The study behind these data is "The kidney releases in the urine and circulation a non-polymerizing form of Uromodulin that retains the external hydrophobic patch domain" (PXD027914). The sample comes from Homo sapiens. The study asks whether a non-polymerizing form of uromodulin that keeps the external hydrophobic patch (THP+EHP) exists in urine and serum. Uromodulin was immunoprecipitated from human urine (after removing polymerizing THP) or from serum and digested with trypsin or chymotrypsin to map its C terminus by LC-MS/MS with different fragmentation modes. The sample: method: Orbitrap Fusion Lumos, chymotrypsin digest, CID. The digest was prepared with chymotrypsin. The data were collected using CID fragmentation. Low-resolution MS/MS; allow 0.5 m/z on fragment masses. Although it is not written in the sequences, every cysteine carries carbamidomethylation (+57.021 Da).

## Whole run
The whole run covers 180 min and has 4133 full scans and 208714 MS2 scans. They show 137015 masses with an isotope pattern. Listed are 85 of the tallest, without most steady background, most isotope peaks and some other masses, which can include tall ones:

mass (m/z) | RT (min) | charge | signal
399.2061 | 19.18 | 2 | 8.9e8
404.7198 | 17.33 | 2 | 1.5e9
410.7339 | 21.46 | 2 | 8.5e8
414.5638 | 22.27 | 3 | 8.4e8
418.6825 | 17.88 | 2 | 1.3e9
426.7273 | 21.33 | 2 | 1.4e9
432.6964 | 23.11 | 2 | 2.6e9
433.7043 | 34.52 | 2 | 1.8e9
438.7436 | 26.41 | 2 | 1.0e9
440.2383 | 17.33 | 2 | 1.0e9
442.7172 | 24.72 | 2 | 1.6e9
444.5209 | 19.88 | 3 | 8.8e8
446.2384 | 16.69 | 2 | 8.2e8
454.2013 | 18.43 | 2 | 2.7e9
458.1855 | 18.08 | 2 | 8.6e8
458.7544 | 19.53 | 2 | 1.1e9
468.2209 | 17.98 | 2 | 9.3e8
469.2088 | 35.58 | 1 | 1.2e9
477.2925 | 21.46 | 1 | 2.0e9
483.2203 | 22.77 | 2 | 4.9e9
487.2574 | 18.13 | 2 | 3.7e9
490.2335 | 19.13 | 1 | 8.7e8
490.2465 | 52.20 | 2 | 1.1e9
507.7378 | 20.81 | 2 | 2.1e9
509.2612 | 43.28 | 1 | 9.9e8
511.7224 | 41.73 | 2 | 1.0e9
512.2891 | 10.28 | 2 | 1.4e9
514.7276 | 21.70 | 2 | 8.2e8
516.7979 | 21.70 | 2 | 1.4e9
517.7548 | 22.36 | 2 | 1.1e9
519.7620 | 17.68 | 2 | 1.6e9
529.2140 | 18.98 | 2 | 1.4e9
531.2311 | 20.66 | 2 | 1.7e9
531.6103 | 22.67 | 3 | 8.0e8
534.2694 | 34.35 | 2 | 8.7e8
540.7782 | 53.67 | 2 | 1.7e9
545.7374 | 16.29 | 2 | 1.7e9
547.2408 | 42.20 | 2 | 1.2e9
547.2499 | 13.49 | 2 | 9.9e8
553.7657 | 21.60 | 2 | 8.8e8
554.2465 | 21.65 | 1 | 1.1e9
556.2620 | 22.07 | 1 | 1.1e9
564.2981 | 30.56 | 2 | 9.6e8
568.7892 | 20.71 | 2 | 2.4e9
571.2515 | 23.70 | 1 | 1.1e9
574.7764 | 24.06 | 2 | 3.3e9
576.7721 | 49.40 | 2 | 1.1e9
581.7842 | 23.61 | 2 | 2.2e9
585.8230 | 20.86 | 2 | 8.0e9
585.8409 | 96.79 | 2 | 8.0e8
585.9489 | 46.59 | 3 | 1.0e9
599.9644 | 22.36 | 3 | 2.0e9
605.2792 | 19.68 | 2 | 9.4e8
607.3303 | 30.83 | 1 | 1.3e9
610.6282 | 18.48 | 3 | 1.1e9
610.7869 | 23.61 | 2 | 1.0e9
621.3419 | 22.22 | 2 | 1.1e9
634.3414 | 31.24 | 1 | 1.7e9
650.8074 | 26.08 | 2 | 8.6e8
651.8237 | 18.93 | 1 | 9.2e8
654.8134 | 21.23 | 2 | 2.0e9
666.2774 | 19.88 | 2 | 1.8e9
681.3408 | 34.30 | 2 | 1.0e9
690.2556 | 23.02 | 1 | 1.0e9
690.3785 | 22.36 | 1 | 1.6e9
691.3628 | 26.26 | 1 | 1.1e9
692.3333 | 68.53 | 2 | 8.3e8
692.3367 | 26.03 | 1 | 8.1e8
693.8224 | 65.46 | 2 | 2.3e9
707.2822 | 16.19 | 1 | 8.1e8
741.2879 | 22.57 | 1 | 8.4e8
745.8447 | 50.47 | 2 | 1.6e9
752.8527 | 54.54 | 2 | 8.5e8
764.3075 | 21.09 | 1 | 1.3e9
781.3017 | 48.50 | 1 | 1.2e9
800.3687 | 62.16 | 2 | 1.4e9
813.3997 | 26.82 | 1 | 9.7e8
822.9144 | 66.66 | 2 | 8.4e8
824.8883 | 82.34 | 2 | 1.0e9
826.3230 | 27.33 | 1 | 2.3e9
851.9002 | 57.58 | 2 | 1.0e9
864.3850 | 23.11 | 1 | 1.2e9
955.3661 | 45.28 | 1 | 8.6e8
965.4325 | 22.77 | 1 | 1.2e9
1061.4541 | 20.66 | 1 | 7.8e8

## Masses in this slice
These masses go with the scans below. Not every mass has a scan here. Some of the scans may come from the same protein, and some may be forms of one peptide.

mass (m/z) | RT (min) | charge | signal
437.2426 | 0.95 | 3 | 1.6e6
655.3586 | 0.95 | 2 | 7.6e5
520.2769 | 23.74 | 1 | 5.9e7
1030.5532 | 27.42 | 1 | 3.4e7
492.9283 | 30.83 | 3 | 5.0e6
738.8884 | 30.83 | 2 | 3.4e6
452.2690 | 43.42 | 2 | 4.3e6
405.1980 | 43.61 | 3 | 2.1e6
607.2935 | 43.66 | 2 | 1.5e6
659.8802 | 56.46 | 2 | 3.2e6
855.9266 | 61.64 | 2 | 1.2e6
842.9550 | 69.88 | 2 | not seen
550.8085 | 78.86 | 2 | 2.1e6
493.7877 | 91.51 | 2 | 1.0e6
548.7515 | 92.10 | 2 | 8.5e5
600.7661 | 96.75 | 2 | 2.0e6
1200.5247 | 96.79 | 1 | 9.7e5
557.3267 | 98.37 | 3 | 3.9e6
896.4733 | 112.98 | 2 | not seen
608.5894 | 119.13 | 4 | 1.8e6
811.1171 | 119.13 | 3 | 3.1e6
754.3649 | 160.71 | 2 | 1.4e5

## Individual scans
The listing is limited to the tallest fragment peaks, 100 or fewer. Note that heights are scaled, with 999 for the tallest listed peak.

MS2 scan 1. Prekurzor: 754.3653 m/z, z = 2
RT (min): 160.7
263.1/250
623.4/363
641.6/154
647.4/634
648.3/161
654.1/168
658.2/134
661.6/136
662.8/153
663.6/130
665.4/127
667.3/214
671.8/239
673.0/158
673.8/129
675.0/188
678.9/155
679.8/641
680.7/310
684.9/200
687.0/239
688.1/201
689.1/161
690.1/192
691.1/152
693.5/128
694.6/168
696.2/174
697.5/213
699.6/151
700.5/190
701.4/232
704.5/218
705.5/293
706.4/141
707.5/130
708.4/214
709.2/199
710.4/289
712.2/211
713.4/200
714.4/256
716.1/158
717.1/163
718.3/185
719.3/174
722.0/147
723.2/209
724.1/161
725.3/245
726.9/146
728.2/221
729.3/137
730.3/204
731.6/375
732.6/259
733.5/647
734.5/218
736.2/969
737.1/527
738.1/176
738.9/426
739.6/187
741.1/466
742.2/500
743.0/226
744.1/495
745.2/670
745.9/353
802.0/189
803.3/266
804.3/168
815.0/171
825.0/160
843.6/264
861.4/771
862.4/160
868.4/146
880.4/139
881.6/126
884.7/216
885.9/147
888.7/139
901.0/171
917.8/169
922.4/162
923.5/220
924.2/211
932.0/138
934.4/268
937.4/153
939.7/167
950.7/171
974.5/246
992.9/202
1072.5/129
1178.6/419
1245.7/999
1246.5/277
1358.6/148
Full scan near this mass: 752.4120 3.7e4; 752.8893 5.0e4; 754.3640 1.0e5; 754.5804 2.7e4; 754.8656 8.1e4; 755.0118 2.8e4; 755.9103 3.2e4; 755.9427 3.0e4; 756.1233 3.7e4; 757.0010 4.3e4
Leading candidate: DITPM[Oxidation]MGVLDGVLM
Assignment confidence: 60%
Could also be: DITPMM[Oxidation]GVLDGVLM - 35%
The fragments leave the site open.
Source protein: Malate dehydrogenase, cytoplasmic (MDH1, P40925)
Ions assigned (best match): y2 at 263.1, y6 at 647.4, y8 at 803.3, y9 at 934.4, y11 at 1178.6, b6 at 705.5, b8 at 861.4, b9 at 974.5, b12 at 1245.7, b13 at 1358.6, p-H2O^2 at 745.2, y6 M+1 at 648.3, b6 M+1 at 706.4, y8 M+1 at 804.3, b8 M+1 at 862.4, b12 M+1 at 1246.5

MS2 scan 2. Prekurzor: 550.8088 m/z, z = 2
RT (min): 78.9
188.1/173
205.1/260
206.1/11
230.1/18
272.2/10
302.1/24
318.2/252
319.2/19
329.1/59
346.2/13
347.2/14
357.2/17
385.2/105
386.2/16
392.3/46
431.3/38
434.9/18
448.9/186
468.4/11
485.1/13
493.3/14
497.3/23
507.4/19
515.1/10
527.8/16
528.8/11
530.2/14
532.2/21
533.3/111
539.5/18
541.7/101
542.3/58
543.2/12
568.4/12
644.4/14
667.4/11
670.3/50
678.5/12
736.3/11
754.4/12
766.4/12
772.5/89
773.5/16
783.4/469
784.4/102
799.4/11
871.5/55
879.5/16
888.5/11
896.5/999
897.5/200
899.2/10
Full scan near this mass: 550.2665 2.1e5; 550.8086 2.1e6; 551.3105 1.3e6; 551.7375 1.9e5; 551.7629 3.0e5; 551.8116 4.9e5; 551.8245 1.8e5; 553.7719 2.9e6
Leading candidate: NDVKNVIIW
Assignment confidence: 99%
Source protein: Malate dehydrogenase, cytoplasmic (MDH1, P40925)
Ions assigned: y1 at 205.1, y2 at 318.2, y3 at 431.3, y6 at 772.5, y7 at 871.5, b3 at 329.1, b6 at 670.3, b7 at 783.4, b7^2 at 392.3, b8 at 896.5, b8^2 at 448.9, p-H2O^2 at 541.7, y6 M+1 at 773.5, b7 M+1 at 784.4, b8 M+1 at 897.5

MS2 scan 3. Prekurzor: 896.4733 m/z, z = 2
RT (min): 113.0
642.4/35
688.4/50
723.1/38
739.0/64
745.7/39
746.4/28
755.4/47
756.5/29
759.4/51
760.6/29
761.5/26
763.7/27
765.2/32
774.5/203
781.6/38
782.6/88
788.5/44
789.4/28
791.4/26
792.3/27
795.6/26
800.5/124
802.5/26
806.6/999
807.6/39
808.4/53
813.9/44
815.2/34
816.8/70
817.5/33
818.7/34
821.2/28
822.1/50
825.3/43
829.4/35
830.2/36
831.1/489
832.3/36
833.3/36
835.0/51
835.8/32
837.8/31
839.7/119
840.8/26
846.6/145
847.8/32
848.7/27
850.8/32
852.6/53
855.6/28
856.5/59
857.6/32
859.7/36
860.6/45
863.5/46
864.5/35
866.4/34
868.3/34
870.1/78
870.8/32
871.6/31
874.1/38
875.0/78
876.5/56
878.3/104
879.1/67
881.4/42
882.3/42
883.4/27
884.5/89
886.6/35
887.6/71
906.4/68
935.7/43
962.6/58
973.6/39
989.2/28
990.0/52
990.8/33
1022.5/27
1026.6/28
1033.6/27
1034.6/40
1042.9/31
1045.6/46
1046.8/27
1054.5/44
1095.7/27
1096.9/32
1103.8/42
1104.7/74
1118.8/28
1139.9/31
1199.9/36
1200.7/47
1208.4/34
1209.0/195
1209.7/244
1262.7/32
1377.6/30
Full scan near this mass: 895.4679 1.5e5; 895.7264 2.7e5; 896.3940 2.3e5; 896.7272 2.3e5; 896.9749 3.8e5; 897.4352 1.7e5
Leading candidate: TDKEDVAFKDLDVAIL
Assignment confidence: 99%
Source protein: Malate dehydrogenase, cytoplasmic (MDH1, P40925)
Ions assigned: y9 at 1033.6, y10 at 1104.7, b6 at 688.4, b7 at 759.4, b8 at 906.4, b9 at 1034.6, b11 at 1262.7, b12 at 1377.6, b14^2 at 774.5, b15^2 at 831.1, a8 at 878.3, b7 M+1 at 760.6

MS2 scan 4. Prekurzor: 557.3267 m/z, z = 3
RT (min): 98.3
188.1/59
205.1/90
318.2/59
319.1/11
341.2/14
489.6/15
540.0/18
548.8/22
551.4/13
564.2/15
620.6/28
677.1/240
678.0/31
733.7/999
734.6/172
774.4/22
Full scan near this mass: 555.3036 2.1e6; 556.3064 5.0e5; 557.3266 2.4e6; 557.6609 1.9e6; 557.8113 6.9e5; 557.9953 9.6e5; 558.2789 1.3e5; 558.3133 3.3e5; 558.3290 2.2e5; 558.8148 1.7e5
Relative to scan 2, this peptide measures about 569.36 Da heavier. Shared peaks include scan 2's y1 and y2. Shifted by that mass, divided by the ion's charge: that scan's b7^2 to 677.1 (b13^2 here), b8^2 to 733.7 (b14^2 here).
Leading candidate: KLGVTANDVKNVIIW
Assignment confidence: 60%
Source protein: Malate dehydrogenase, cytoplasmic (MDH1, P40925), if the peptide is right
Ions assigned: y1 at 205.1, y2 at 318.2, b12^2 at 620.6, b13^2 at 677.1, b14^2 at 733.7

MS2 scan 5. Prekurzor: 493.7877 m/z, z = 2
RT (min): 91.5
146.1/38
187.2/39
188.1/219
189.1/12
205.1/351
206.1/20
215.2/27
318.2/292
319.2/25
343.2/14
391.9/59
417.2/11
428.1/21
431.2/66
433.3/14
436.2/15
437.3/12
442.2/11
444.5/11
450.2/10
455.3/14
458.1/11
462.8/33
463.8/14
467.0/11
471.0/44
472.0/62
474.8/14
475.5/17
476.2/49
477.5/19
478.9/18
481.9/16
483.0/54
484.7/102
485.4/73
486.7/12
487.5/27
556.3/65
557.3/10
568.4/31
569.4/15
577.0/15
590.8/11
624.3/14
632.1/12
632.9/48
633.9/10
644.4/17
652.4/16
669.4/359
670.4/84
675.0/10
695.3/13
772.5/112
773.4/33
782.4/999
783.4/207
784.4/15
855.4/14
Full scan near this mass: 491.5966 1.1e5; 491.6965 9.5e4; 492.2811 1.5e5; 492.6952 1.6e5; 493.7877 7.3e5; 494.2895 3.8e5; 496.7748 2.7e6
Compared with scan 2, the neutral mass is about 114.04 Da lighter. Shared peaks include that scan's y1, y2, y3 and y6. Moved by the same mass: scan 2's b3 to 215.2 (b2 here), b6 to 556.3 (b5 here), b7 to 669.4 (b6 here), b8 to 782.4 (b7 here).
Leading candidate: DVKNVIIW
Assignment confidence: 99%
Source protein: Malate dehydrogenase, cytoplasmic (MDH1, P40925)
Ions assigned: y1 at 205.1, y2 at 318.2, y3 at 431.2, y6 at 772.5, b2 at 215.2, b5 at 556.3, b6 at 669.4, b7 at 782.4, y1-NH3 at 188.1, p-H2O^2 at 484.7, b5 M+1 at 557.3, b6 M+1 at 670.4, y6 M+1 at 773.4, b7 M+1 at 783.4

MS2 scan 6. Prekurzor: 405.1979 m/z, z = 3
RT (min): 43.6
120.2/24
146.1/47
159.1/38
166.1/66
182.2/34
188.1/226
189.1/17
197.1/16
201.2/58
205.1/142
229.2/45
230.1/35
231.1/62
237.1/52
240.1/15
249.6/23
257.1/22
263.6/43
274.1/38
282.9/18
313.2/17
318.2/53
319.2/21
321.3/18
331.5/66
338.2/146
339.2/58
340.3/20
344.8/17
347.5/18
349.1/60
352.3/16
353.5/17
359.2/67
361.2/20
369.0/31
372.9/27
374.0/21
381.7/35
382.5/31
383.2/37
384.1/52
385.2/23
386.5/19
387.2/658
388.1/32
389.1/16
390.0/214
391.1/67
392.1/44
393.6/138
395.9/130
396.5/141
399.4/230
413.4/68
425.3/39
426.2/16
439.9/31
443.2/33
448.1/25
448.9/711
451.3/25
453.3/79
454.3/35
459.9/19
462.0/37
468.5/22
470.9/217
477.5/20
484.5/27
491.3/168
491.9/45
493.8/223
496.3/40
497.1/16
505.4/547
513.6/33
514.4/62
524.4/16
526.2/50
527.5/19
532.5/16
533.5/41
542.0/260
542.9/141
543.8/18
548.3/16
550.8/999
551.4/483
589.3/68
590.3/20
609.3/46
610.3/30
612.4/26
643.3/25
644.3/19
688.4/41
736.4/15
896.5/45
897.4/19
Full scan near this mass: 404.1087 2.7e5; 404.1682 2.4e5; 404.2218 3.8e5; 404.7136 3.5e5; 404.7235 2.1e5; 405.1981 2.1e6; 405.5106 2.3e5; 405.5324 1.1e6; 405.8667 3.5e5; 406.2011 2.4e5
Leading candidate: ICDHVRDIW
Assignment confidence: 99%
Source protein: Malate dehydrogenase, cytoplasmic (MDH1, P40925)
Ions assigned: y1 at 205.1, y2 at 318.2, y4 at 589.3, y5 at 688.4, y7^2 at 470.9, y8^2 at 550.8, b2 at 274.1, b4 at 526.2, b7 at 896.5, b7^2 at 448.9, b8^2 at 505.4, y8-H2O^2 at 542.0, p-H2O^3 at 399.4, W immonium at 159.1, y4 M+1 at 590.3, b7 M+1 at 897.4

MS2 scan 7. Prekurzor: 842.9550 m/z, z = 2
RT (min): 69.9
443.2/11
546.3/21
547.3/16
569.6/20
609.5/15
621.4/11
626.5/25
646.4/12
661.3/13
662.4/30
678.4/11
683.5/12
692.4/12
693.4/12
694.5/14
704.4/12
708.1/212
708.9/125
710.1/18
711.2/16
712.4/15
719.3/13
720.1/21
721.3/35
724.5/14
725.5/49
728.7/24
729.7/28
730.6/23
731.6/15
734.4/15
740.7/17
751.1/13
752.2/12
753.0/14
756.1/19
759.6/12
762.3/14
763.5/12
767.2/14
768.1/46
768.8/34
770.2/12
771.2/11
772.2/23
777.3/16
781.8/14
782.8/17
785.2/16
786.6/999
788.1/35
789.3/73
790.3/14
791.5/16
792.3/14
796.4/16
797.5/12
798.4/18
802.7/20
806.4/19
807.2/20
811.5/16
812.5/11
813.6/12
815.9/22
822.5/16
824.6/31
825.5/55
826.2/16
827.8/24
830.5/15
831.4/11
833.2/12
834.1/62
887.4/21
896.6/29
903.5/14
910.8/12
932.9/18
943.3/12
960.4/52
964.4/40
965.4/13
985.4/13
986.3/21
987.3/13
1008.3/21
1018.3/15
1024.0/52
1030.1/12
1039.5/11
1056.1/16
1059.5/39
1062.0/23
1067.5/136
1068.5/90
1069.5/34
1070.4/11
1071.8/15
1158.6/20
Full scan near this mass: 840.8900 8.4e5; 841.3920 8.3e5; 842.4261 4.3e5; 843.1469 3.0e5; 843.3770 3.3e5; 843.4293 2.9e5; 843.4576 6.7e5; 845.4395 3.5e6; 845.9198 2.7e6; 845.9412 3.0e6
Leading candidate: SVKVIVVGNPANTNCL
Assignment confidence: 99%
Source protein: Malate dehydrogenase, cytoplasmic (MDH1, P40925)
Ions assigned: y7 at 789.3, y9 at 960.4, y10 at 1059.5, y11 at 1158.6, b6 at 626.5, b7 at 725.5, b9 at 896.6, y7 M+1 at 790.3

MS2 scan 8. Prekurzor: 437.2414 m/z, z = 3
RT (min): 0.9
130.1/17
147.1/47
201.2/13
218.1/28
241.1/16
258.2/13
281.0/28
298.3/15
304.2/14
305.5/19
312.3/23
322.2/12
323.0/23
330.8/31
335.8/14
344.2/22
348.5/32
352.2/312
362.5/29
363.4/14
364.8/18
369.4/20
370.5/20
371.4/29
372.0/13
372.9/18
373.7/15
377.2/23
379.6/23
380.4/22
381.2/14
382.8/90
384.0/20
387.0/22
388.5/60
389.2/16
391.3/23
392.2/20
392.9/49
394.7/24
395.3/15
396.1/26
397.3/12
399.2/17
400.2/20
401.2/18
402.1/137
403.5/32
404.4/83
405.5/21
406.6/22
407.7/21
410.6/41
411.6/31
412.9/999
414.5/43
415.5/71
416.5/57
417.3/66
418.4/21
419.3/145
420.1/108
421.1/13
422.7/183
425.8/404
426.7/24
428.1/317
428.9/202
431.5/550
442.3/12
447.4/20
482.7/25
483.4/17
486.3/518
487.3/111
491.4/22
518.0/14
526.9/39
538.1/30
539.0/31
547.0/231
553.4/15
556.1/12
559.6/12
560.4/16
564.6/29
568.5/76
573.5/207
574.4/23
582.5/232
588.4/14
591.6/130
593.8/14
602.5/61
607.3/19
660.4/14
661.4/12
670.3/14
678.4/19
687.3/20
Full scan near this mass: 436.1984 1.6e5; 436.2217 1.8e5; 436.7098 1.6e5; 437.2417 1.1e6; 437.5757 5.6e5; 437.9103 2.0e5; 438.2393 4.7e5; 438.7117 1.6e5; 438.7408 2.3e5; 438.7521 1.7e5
Leading candidate: TRLDHNRAKAQ
Assignment confidence: 99%
Source protein: Malate dehydrogenase, cytoplasmic (MDH1, P40925)
Ions assigned: y1 at 147.1, y2 at 218.1, y4 at 417.3, y7^2 at 412.9, b3 at 371.4, b4 at 486.3, b9^2 at 547.0, b10^2 at 582.5, y5 or b10-H2O^2 at 573.5, p-H2O^3 at 431.5, y4 M+1 at 418.4, b4 M+1 at 487.3

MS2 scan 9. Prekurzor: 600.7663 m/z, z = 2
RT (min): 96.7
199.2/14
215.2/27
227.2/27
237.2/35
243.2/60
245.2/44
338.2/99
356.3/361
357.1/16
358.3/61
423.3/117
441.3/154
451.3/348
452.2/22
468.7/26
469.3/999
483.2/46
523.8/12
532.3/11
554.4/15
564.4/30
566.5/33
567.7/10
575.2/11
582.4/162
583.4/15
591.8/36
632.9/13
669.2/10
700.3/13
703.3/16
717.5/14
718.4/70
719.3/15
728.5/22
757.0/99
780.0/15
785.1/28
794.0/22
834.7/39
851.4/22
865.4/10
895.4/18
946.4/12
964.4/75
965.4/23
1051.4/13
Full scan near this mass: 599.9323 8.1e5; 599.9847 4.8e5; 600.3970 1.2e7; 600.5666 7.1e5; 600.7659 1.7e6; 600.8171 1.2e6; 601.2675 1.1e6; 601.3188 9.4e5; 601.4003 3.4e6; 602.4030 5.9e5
Leading candidate: FGTPEGEFVSM
Assignment confidence: 90%
Source protein: Malate dehydrogenase, cytoplasmic (MDH1, P40925)
Ions assigned: y2 at 237.2, y4 at 483.2, b7 at 718.4, b9 at 964.4, p-H2O^2 at 591.8, b7 M+1 at 719.3, b9 M+1 at 965.4

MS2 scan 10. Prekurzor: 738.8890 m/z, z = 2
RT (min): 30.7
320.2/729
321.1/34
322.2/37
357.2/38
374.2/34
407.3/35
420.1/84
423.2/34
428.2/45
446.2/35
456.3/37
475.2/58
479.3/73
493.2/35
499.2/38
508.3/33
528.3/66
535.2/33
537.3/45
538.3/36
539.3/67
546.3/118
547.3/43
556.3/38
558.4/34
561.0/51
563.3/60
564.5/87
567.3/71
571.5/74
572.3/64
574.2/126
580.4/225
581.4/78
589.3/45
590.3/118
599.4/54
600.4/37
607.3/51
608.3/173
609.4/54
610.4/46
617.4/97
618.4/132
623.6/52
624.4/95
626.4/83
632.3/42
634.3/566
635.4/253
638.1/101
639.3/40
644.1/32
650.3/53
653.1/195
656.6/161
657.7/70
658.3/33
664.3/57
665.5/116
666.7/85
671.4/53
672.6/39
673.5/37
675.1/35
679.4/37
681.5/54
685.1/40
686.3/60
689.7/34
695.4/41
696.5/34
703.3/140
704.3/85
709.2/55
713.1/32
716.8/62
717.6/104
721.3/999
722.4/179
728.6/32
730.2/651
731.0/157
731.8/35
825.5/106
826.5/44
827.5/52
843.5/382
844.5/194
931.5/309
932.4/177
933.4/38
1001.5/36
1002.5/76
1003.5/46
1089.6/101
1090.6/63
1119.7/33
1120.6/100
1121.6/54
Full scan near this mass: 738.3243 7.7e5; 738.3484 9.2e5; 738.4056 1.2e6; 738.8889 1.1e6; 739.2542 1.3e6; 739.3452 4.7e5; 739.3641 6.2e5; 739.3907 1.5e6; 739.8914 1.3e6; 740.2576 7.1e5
Leading candidate: TASKSAPSIPKENF
Assignment confidence: 99%
Source protein: Malate dehydrogenase, cytoplasmic (MDH1, P40925)
Ions assigned: y4 at 537.3, y5 at 634.3, y8 at 931.5, y9 at 1002.5, y10 at 1089.6, y12^2 at 653.1, b5 at 475.2, b6 at 546.3, b9 at 843.5, y5-NH3 at 617.4, b6-H2O at 528.3, b9-H2O at 825.5, p-H2O^2 at 730.2, b6 M+1 at 547.3, y5 M+1 at 635.4, b9 M+1 at 844.5, y8 M+1 at 932.4, y9 M+1 at 1003.5, y10 M+1 at 1090.6

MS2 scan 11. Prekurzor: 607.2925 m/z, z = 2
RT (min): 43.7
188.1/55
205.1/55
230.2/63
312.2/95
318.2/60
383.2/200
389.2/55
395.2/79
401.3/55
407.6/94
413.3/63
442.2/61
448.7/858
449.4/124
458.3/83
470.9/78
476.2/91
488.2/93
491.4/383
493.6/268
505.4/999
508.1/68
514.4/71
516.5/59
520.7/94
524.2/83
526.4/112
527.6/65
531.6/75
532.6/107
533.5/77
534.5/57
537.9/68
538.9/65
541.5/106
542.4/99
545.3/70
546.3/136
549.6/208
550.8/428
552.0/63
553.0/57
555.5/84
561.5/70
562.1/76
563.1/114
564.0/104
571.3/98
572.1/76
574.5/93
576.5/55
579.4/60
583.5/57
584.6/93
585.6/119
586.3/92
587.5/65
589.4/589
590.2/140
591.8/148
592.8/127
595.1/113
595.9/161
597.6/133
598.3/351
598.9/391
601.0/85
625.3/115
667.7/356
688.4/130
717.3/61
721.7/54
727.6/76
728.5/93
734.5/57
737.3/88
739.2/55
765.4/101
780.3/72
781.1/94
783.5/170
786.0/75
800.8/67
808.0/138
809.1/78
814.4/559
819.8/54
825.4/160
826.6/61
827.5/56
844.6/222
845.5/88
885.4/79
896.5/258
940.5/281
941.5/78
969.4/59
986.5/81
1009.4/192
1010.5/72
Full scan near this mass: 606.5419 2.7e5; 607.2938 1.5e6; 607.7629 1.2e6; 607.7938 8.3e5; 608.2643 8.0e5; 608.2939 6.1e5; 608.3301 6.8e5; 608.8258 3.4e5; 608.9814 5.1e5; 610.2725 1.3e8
Same neutral mass as scan 6, at another charge and at about the same time. Shared peaks include that scan's b7, b7^2, b8^2, y1, y2, y4, y5 and y8^2.
Leading candidate: ICDHVRDIW
Assignment confidence: 99%
Source protein: Malate dehydrogenase, cytoplasmic (MDH1, P40925)
Ions assigned: y1 at 205.1, y2 at 318.2, y4 at 589.4, y5 at 688.4, y6 at 825.4, y6^2 at 413.3, y7 at 940.5, y8^2 at 550.8, b3 at 389.2, b5 at 625.3, b7 at 896.5, b7^2 at 448.7, b8 at 1009.4, b8^2 at 505.4, y4-H2O at 571.3, b4-H2O at 508.1, p-H2O^2 at 598.3, y4 M+1 at 590.2, y6 M+1 at 826.6, y7 M+1 at 941.5, b8 M+1 at 1010.5

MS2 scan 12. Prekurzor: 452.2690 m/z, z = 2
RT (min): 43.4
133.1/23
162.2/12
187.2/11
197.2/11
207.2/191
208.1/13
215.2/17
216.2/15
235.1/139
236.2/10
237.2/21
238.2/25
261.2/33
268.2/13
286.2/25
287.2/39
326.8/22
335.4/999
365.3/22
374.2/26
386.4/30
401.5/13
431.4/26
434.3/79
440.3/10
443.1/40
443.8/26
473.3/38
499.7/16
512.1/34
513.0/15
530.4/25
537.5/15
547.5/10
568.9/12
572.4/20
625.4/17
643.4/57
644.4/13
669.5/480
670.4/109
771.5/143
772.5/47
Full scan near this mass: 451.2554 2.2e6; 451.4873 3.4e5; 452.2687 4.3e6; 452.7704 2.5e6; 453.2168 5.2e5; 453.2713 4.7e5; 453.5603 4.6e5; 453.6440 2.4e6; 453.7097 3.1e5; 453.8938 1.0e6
Leading candidate: SFPVVIKN
Assignment confidence: 99%
Source protein: Malate dehydrogenase, cytoplasmic (MDH1, P40925)
Ions assigned: y1 at 133.1, y2 at 261.2, y3 at 374.2, y4 at 473.3, y4^2 at 237.2, y6 at 669.5, y6^2 at 335.4, b2 at 235.1, b5 at 530.4, b6 at 643.4, b7 at 771.5, a2 at 207.2, b6 M+1 at 644.4, y6 M+1 at 670.4, b7 M+1 at 772.5

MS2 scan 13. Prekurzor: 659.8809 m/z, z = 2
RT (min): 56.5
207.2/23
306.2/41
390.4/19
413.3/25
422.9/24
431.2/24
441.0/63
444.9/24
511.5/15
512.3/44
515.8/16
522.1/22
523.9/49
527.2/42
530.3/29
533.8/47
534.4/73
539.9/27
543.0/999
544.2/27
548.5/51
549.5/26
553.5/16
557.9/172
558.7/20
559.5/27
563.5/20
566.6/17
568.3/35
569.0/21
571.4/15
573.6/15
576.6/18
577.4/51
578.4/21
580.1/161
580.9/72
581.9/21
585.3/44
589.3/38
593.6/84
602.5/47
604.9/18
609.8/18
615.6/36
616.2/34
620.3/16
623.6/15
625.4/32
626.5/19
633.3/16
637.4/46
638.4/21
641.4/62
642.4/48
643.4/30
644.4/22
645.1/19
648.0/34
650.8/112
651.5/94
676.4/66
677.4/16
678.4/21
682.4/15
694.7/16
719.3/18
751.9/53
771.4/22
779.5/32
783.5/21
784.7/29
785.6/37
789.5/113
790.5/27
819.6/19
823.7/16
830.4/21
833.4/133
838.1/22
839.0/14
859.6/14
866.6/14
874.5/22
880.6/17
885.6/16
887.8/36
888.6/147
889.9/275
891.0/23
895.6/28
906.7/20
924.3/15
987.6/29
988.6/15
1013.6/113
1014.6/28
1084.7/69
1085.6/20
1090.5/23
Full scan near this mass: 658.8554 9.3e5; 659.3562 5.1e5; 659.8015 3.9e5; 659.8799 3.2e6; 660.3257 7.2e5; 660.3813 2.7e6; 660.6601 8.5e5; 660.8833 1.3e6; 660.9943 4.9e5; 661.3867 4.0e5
Against scan 12, the neutral mass is about 415.22 Da heavier. Shifted by that mass, divided by the ion's charge: scan 12's y2 to 676.4 (y5 here), y3 to 789.5 (y6 here), y4 to 888.6 (y7 here), y6 to 1084.7 (y9 here), y6^2 to 543.0 (y9^2 here).
Leading candidate: SFPVVIKNKTW
Assignment confidence: 99%
Source protein: Malate dehydrogenase, cytoplasmic (MDH1, P40925)
Ions assigned: y2 at 306.2, y5 at 676.4, y6 at 789.5, y7 at 888.6, y8 at 987.6, y9 at 1084.7, y9^2 at 543.0, b4 at 431.2, b9 at 1013.6, b10^2 at 557.9, b4-H2O at 413.3, b5-H2O at 512.3, b6-H2O at 625.4, a2 at 207.2, p-H2O^2 at 650.8, y5 M+1 at 677.4, y6 M+1 at 790.5, y8 M+1 at 988.6, b9 M+1 at 1014.6, y9 M+1 at 1085.6

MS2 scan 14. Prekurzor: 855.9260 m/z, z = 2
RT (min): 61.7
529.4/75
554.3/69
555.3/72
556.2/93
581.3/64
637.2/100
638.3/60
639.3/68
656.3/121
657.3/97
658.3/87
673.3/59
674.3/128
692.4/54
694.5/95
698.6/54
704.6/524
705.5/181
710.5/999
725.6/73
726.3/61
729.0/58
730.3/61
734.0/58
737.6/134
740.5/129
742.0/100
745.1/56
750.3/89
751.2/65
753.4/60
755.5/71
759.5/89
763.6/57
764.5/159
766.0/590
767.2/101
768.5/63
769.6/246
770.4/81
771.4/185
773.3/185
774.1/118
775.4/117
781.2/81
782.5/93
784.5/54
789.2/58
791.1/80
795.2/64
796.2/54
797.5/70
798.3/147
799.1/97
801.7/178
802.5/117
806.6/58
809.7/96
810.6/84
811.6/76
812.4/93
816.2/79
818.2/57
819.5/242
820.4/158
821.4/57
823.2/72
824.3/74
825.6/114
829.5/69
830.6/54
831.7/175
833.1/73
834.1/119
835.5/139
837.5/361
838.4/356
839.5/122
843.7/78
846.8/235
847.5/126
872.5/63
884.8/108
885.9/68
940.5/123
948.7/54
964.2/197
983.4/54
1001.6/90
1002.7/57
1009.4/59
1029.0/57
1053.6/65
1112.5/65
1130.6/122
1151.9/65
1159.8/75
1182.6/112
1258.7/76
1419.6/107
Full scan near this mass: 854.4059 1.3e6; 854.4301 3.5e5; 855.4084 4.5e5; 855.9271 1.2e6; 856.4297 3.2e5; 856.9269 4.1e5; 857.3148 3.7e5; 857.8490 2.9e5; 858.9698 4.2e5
Leading candidate: DLTAKELTEEKESAF
Assignment confidence: 99%
Source protein: Malate dehydrogenase, cytoplasmic (MDH1, P40925)
Ions assigned: y5 at 581.3, y6 at 710.5, y8 at 940.5, y9 at 1053.6, y10 at 1182.6, y13^2 at 742.0, b5 at 529.4, b7 at 771.4, b8 at 872.5, b9 at 1001.6, b10 at 1130.6, b11 at 1258.7, y6-H2O at 692.4, b7-H2O at 753.4, b9-H2O at 983.4, b10-H2O at 1112.5, b9 M+1 at 1002.7

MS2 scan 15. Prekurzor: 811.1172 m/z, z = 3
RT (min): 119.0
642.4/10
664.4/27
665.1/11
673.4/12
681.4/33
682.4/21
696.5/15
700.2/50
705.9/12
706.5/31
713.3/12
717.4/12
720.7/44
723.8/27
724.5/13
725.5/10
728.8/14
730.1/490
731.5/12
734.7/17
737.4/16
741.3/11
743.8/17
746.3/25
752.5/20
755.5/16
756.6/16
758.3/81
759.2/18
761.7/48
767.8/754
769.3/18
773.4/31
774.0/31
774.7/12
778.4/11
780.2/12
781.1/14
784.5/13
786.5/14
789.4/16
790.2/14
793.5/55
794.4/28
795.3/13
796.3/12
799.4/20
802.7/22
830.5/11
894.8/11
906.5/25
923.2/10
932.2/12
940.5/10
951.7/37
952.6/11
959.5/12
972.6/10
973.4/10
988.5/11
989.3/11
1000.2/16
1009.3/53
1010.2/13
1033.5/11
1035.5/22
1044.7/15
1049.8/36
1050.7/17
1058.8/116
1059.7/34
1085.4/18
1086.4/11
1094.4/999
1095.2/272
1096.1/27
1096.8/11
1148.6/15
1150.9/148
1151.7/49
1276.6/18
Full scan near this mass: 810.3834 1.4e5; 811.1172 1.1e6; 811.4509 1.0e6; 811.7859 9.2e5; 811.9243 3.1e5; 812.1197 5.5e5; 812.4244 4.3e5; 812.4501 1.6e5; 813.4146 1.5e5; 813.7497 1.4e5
Leading candidate: LKDVIATDKEDVAFKDLDVAIL
Assignment confidence: 99%
Source protein: Malate dehydrogenase, cytoplasmic (MDH1, P40925)
Ions assigned: y7 at 758.3, b12^2 at 664.4, b17^2 at 951.7, b18^2 at 1009.3, b19^2 at 1058.8, b20^2 at 1094.4, b20^3 at 730.1, b21^2 or y21-H2O^2 at 1150.9, y7 M+1 at 759.2

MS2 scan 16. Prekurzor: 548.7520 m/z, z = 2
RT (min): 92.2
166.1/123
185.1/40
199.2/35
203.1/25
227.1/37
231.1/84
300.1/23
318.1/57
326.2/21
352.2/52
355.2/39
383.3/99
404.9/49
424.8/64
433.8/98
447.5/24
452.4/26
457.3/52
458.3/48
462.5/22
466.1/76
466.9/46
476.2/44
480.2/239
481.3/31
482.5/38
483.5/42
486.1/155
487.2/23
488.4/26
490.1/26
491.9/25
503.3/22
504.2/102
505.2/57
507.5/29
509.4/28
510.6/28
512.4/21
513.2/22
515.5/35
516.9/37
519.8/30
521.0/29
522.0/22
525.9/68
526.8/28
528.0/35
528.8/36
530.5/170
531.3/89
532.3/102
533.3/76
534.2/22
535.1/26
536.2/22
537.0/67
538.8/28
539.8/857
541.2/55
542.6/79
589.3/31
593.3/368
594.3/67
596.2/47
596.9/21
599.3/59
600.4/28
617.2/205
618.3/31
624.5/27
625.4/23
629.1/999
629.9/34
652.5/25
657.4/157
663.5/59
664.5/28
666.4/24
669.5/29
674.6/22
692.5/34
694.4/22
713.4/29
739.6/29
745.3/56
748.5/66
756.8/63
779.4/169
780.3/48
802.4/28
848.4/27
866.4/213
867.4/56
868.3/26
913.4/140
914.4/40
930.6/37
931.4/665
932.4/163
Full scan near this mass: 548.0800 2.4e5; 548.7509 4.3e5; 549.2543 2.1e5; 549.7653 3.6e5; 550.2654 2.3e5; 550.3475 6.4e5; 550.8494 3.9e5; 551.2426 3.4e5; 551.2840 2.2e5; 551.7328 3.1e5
Leading candidate: DDSWLKGEF
Assignment confidence: 99%
Source protein: Malate dehydrogenase, cytoplasmic (MDH1, P40925)
Ions assigned: y1 at 166.1, y3 at 352.2, y4 at 480.2, y5 at 593.3, y6 at 779.4, y7 at 866.4, y7^2 at 433.8, b2 at 231.1, b3 at 318.1, b4 at 504.2, b5 at 617.2, b6 at 745.3, b7 at 802.4, b8 at 931.4, y7-H2O at 848.4, b3-H2O at 300.1, b4-H2O at 486.1, b5-H2O at 599.3, b8-H2O at 913.4, a2 at 203.1, p-H2O^2 at 539.8, y4 M+1 at 481.3, b4-H2O M+1 at 487.2, y5 M+1 at 594.3, b5-H2O M+1 at 600.4, b5 M+1 at 618.3, y6 M+1 at 780.3, y7 M+1 at 867.4, b8 M+1 at 932.4

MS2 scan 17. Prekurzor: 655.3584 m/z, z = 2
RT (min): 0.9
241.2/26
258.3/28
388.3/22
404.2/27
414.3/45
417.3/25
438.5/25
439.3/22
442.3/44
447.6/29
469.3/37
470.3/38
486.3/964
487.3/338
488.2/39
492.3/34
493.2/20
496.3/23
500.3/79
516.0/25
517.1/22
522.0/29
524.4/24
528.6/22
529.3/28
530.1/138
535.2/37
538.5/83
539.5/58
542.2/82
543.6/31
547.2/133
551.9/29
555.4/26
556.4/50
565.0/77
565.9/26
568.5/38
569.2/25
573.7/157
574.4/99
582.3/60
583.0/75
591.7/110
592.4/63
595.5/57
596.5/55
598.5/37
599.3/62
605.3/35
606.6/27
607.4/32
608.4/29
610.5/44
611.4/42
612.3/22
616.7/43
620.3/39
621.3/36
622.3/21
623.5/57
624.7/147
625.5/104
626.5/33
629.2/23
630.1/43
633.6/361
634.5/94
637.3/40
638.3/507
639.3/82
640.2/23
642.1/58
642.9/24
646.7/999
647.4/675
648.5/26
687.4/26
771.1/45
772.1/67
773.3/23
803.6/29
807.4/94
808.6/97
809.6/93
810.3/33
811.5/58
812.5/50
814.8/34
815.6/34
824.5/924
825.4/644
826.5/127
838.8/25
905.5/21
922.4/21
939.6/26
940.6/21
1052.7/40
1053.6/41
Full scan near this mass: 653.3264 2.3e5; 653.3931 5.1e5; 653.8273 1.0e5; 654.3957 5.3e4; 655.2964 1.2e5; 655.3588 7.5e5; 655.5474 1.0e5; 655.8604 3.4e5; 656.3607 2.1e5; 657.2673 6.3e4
Leading candidate: TRLDHNRAKAQ
Assignment confidence: 99%
Source protein: Malate dehydrogenase, cytoplasmic (MDH1, P40925)
Ions assigned: y4 at 417.3, y6 at 687.4, y7 at 824.5, b2 at 258.3, b4 at 486.3, y7-NH3 at 807.4, b2-NH3 at 241.2, b4-NH3 at 469.3, p-H2O^2 at 646.7, b4 M+1 at 487.3

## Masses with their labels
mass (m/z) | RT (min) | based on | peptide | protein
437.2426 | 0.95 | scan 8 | TRLDHNRAKAQ | MDH1
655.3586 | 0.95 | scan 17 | TRLDHNRAKAQ | MDH1
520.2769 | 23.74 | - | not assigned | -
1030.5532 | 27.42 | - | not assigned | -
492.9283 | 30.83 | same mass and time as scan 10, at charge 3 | TASKSAPSIPKENF | MDH1
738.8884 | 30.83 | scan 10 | TASKSAPSIPKENF | MDH1
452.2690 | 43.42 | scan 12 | SFPVVIKN | MDH1
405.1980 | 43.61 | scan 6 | ICDHVRDIW | MDH1
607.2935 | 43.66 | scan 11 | ICDHVRDIW | MDH1
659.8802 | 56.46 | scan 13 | SFPVVIKNKTW | MDH1
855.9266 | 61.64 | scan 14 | DLTAKELTEEKESAF | MDH1
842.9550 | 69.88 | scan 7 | SVKVIVVGNPANTNCL | MDH1
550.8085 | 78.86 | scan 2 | NDVKNVIIW | MDH1
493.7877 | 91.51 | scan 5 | DVKNVIIW | MDH1
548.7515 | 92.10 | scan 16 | DDSWLKGEF | MDH1
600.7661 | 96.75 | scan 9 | FGTPEGEFVSM | MDH1
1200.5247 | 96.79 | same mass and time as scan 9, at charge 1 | FGTPEGEFVSM | MDH1
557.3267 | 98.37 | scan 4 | KLGVTANDVKNVIIW (uncertain) | MDH1, if the peptide is right
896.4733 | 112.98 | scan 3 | TDKEDVAFKDLDVAIL | MDH1
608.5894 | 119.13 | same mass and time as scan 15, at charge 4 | LKDVIATDKEDVAFKDLDVAIL | MDH1
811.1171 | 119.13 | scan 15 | LKDVIATDKEDVAFKDLDVAIL | MDH1
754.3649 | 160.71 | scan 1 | DITPM[Oxidation]MGVLDGVLM (site uncertain) | MDH1

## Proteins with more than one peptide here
- Scans 1, 2, 3, 5, 6, 7, 8, 9, 10, 11, 12, 13, 14, 15, 16 and 17: 14 peptides of Malate dehydrogenase, cytoplasmic (MDH1, P40925). These scans cover residues 42-55, 65-86, 123-152, 156-166, 176-184, 215-223, 250-269, 287-297 and 314-328 of its 334 residues. Scan 4 may belong here too.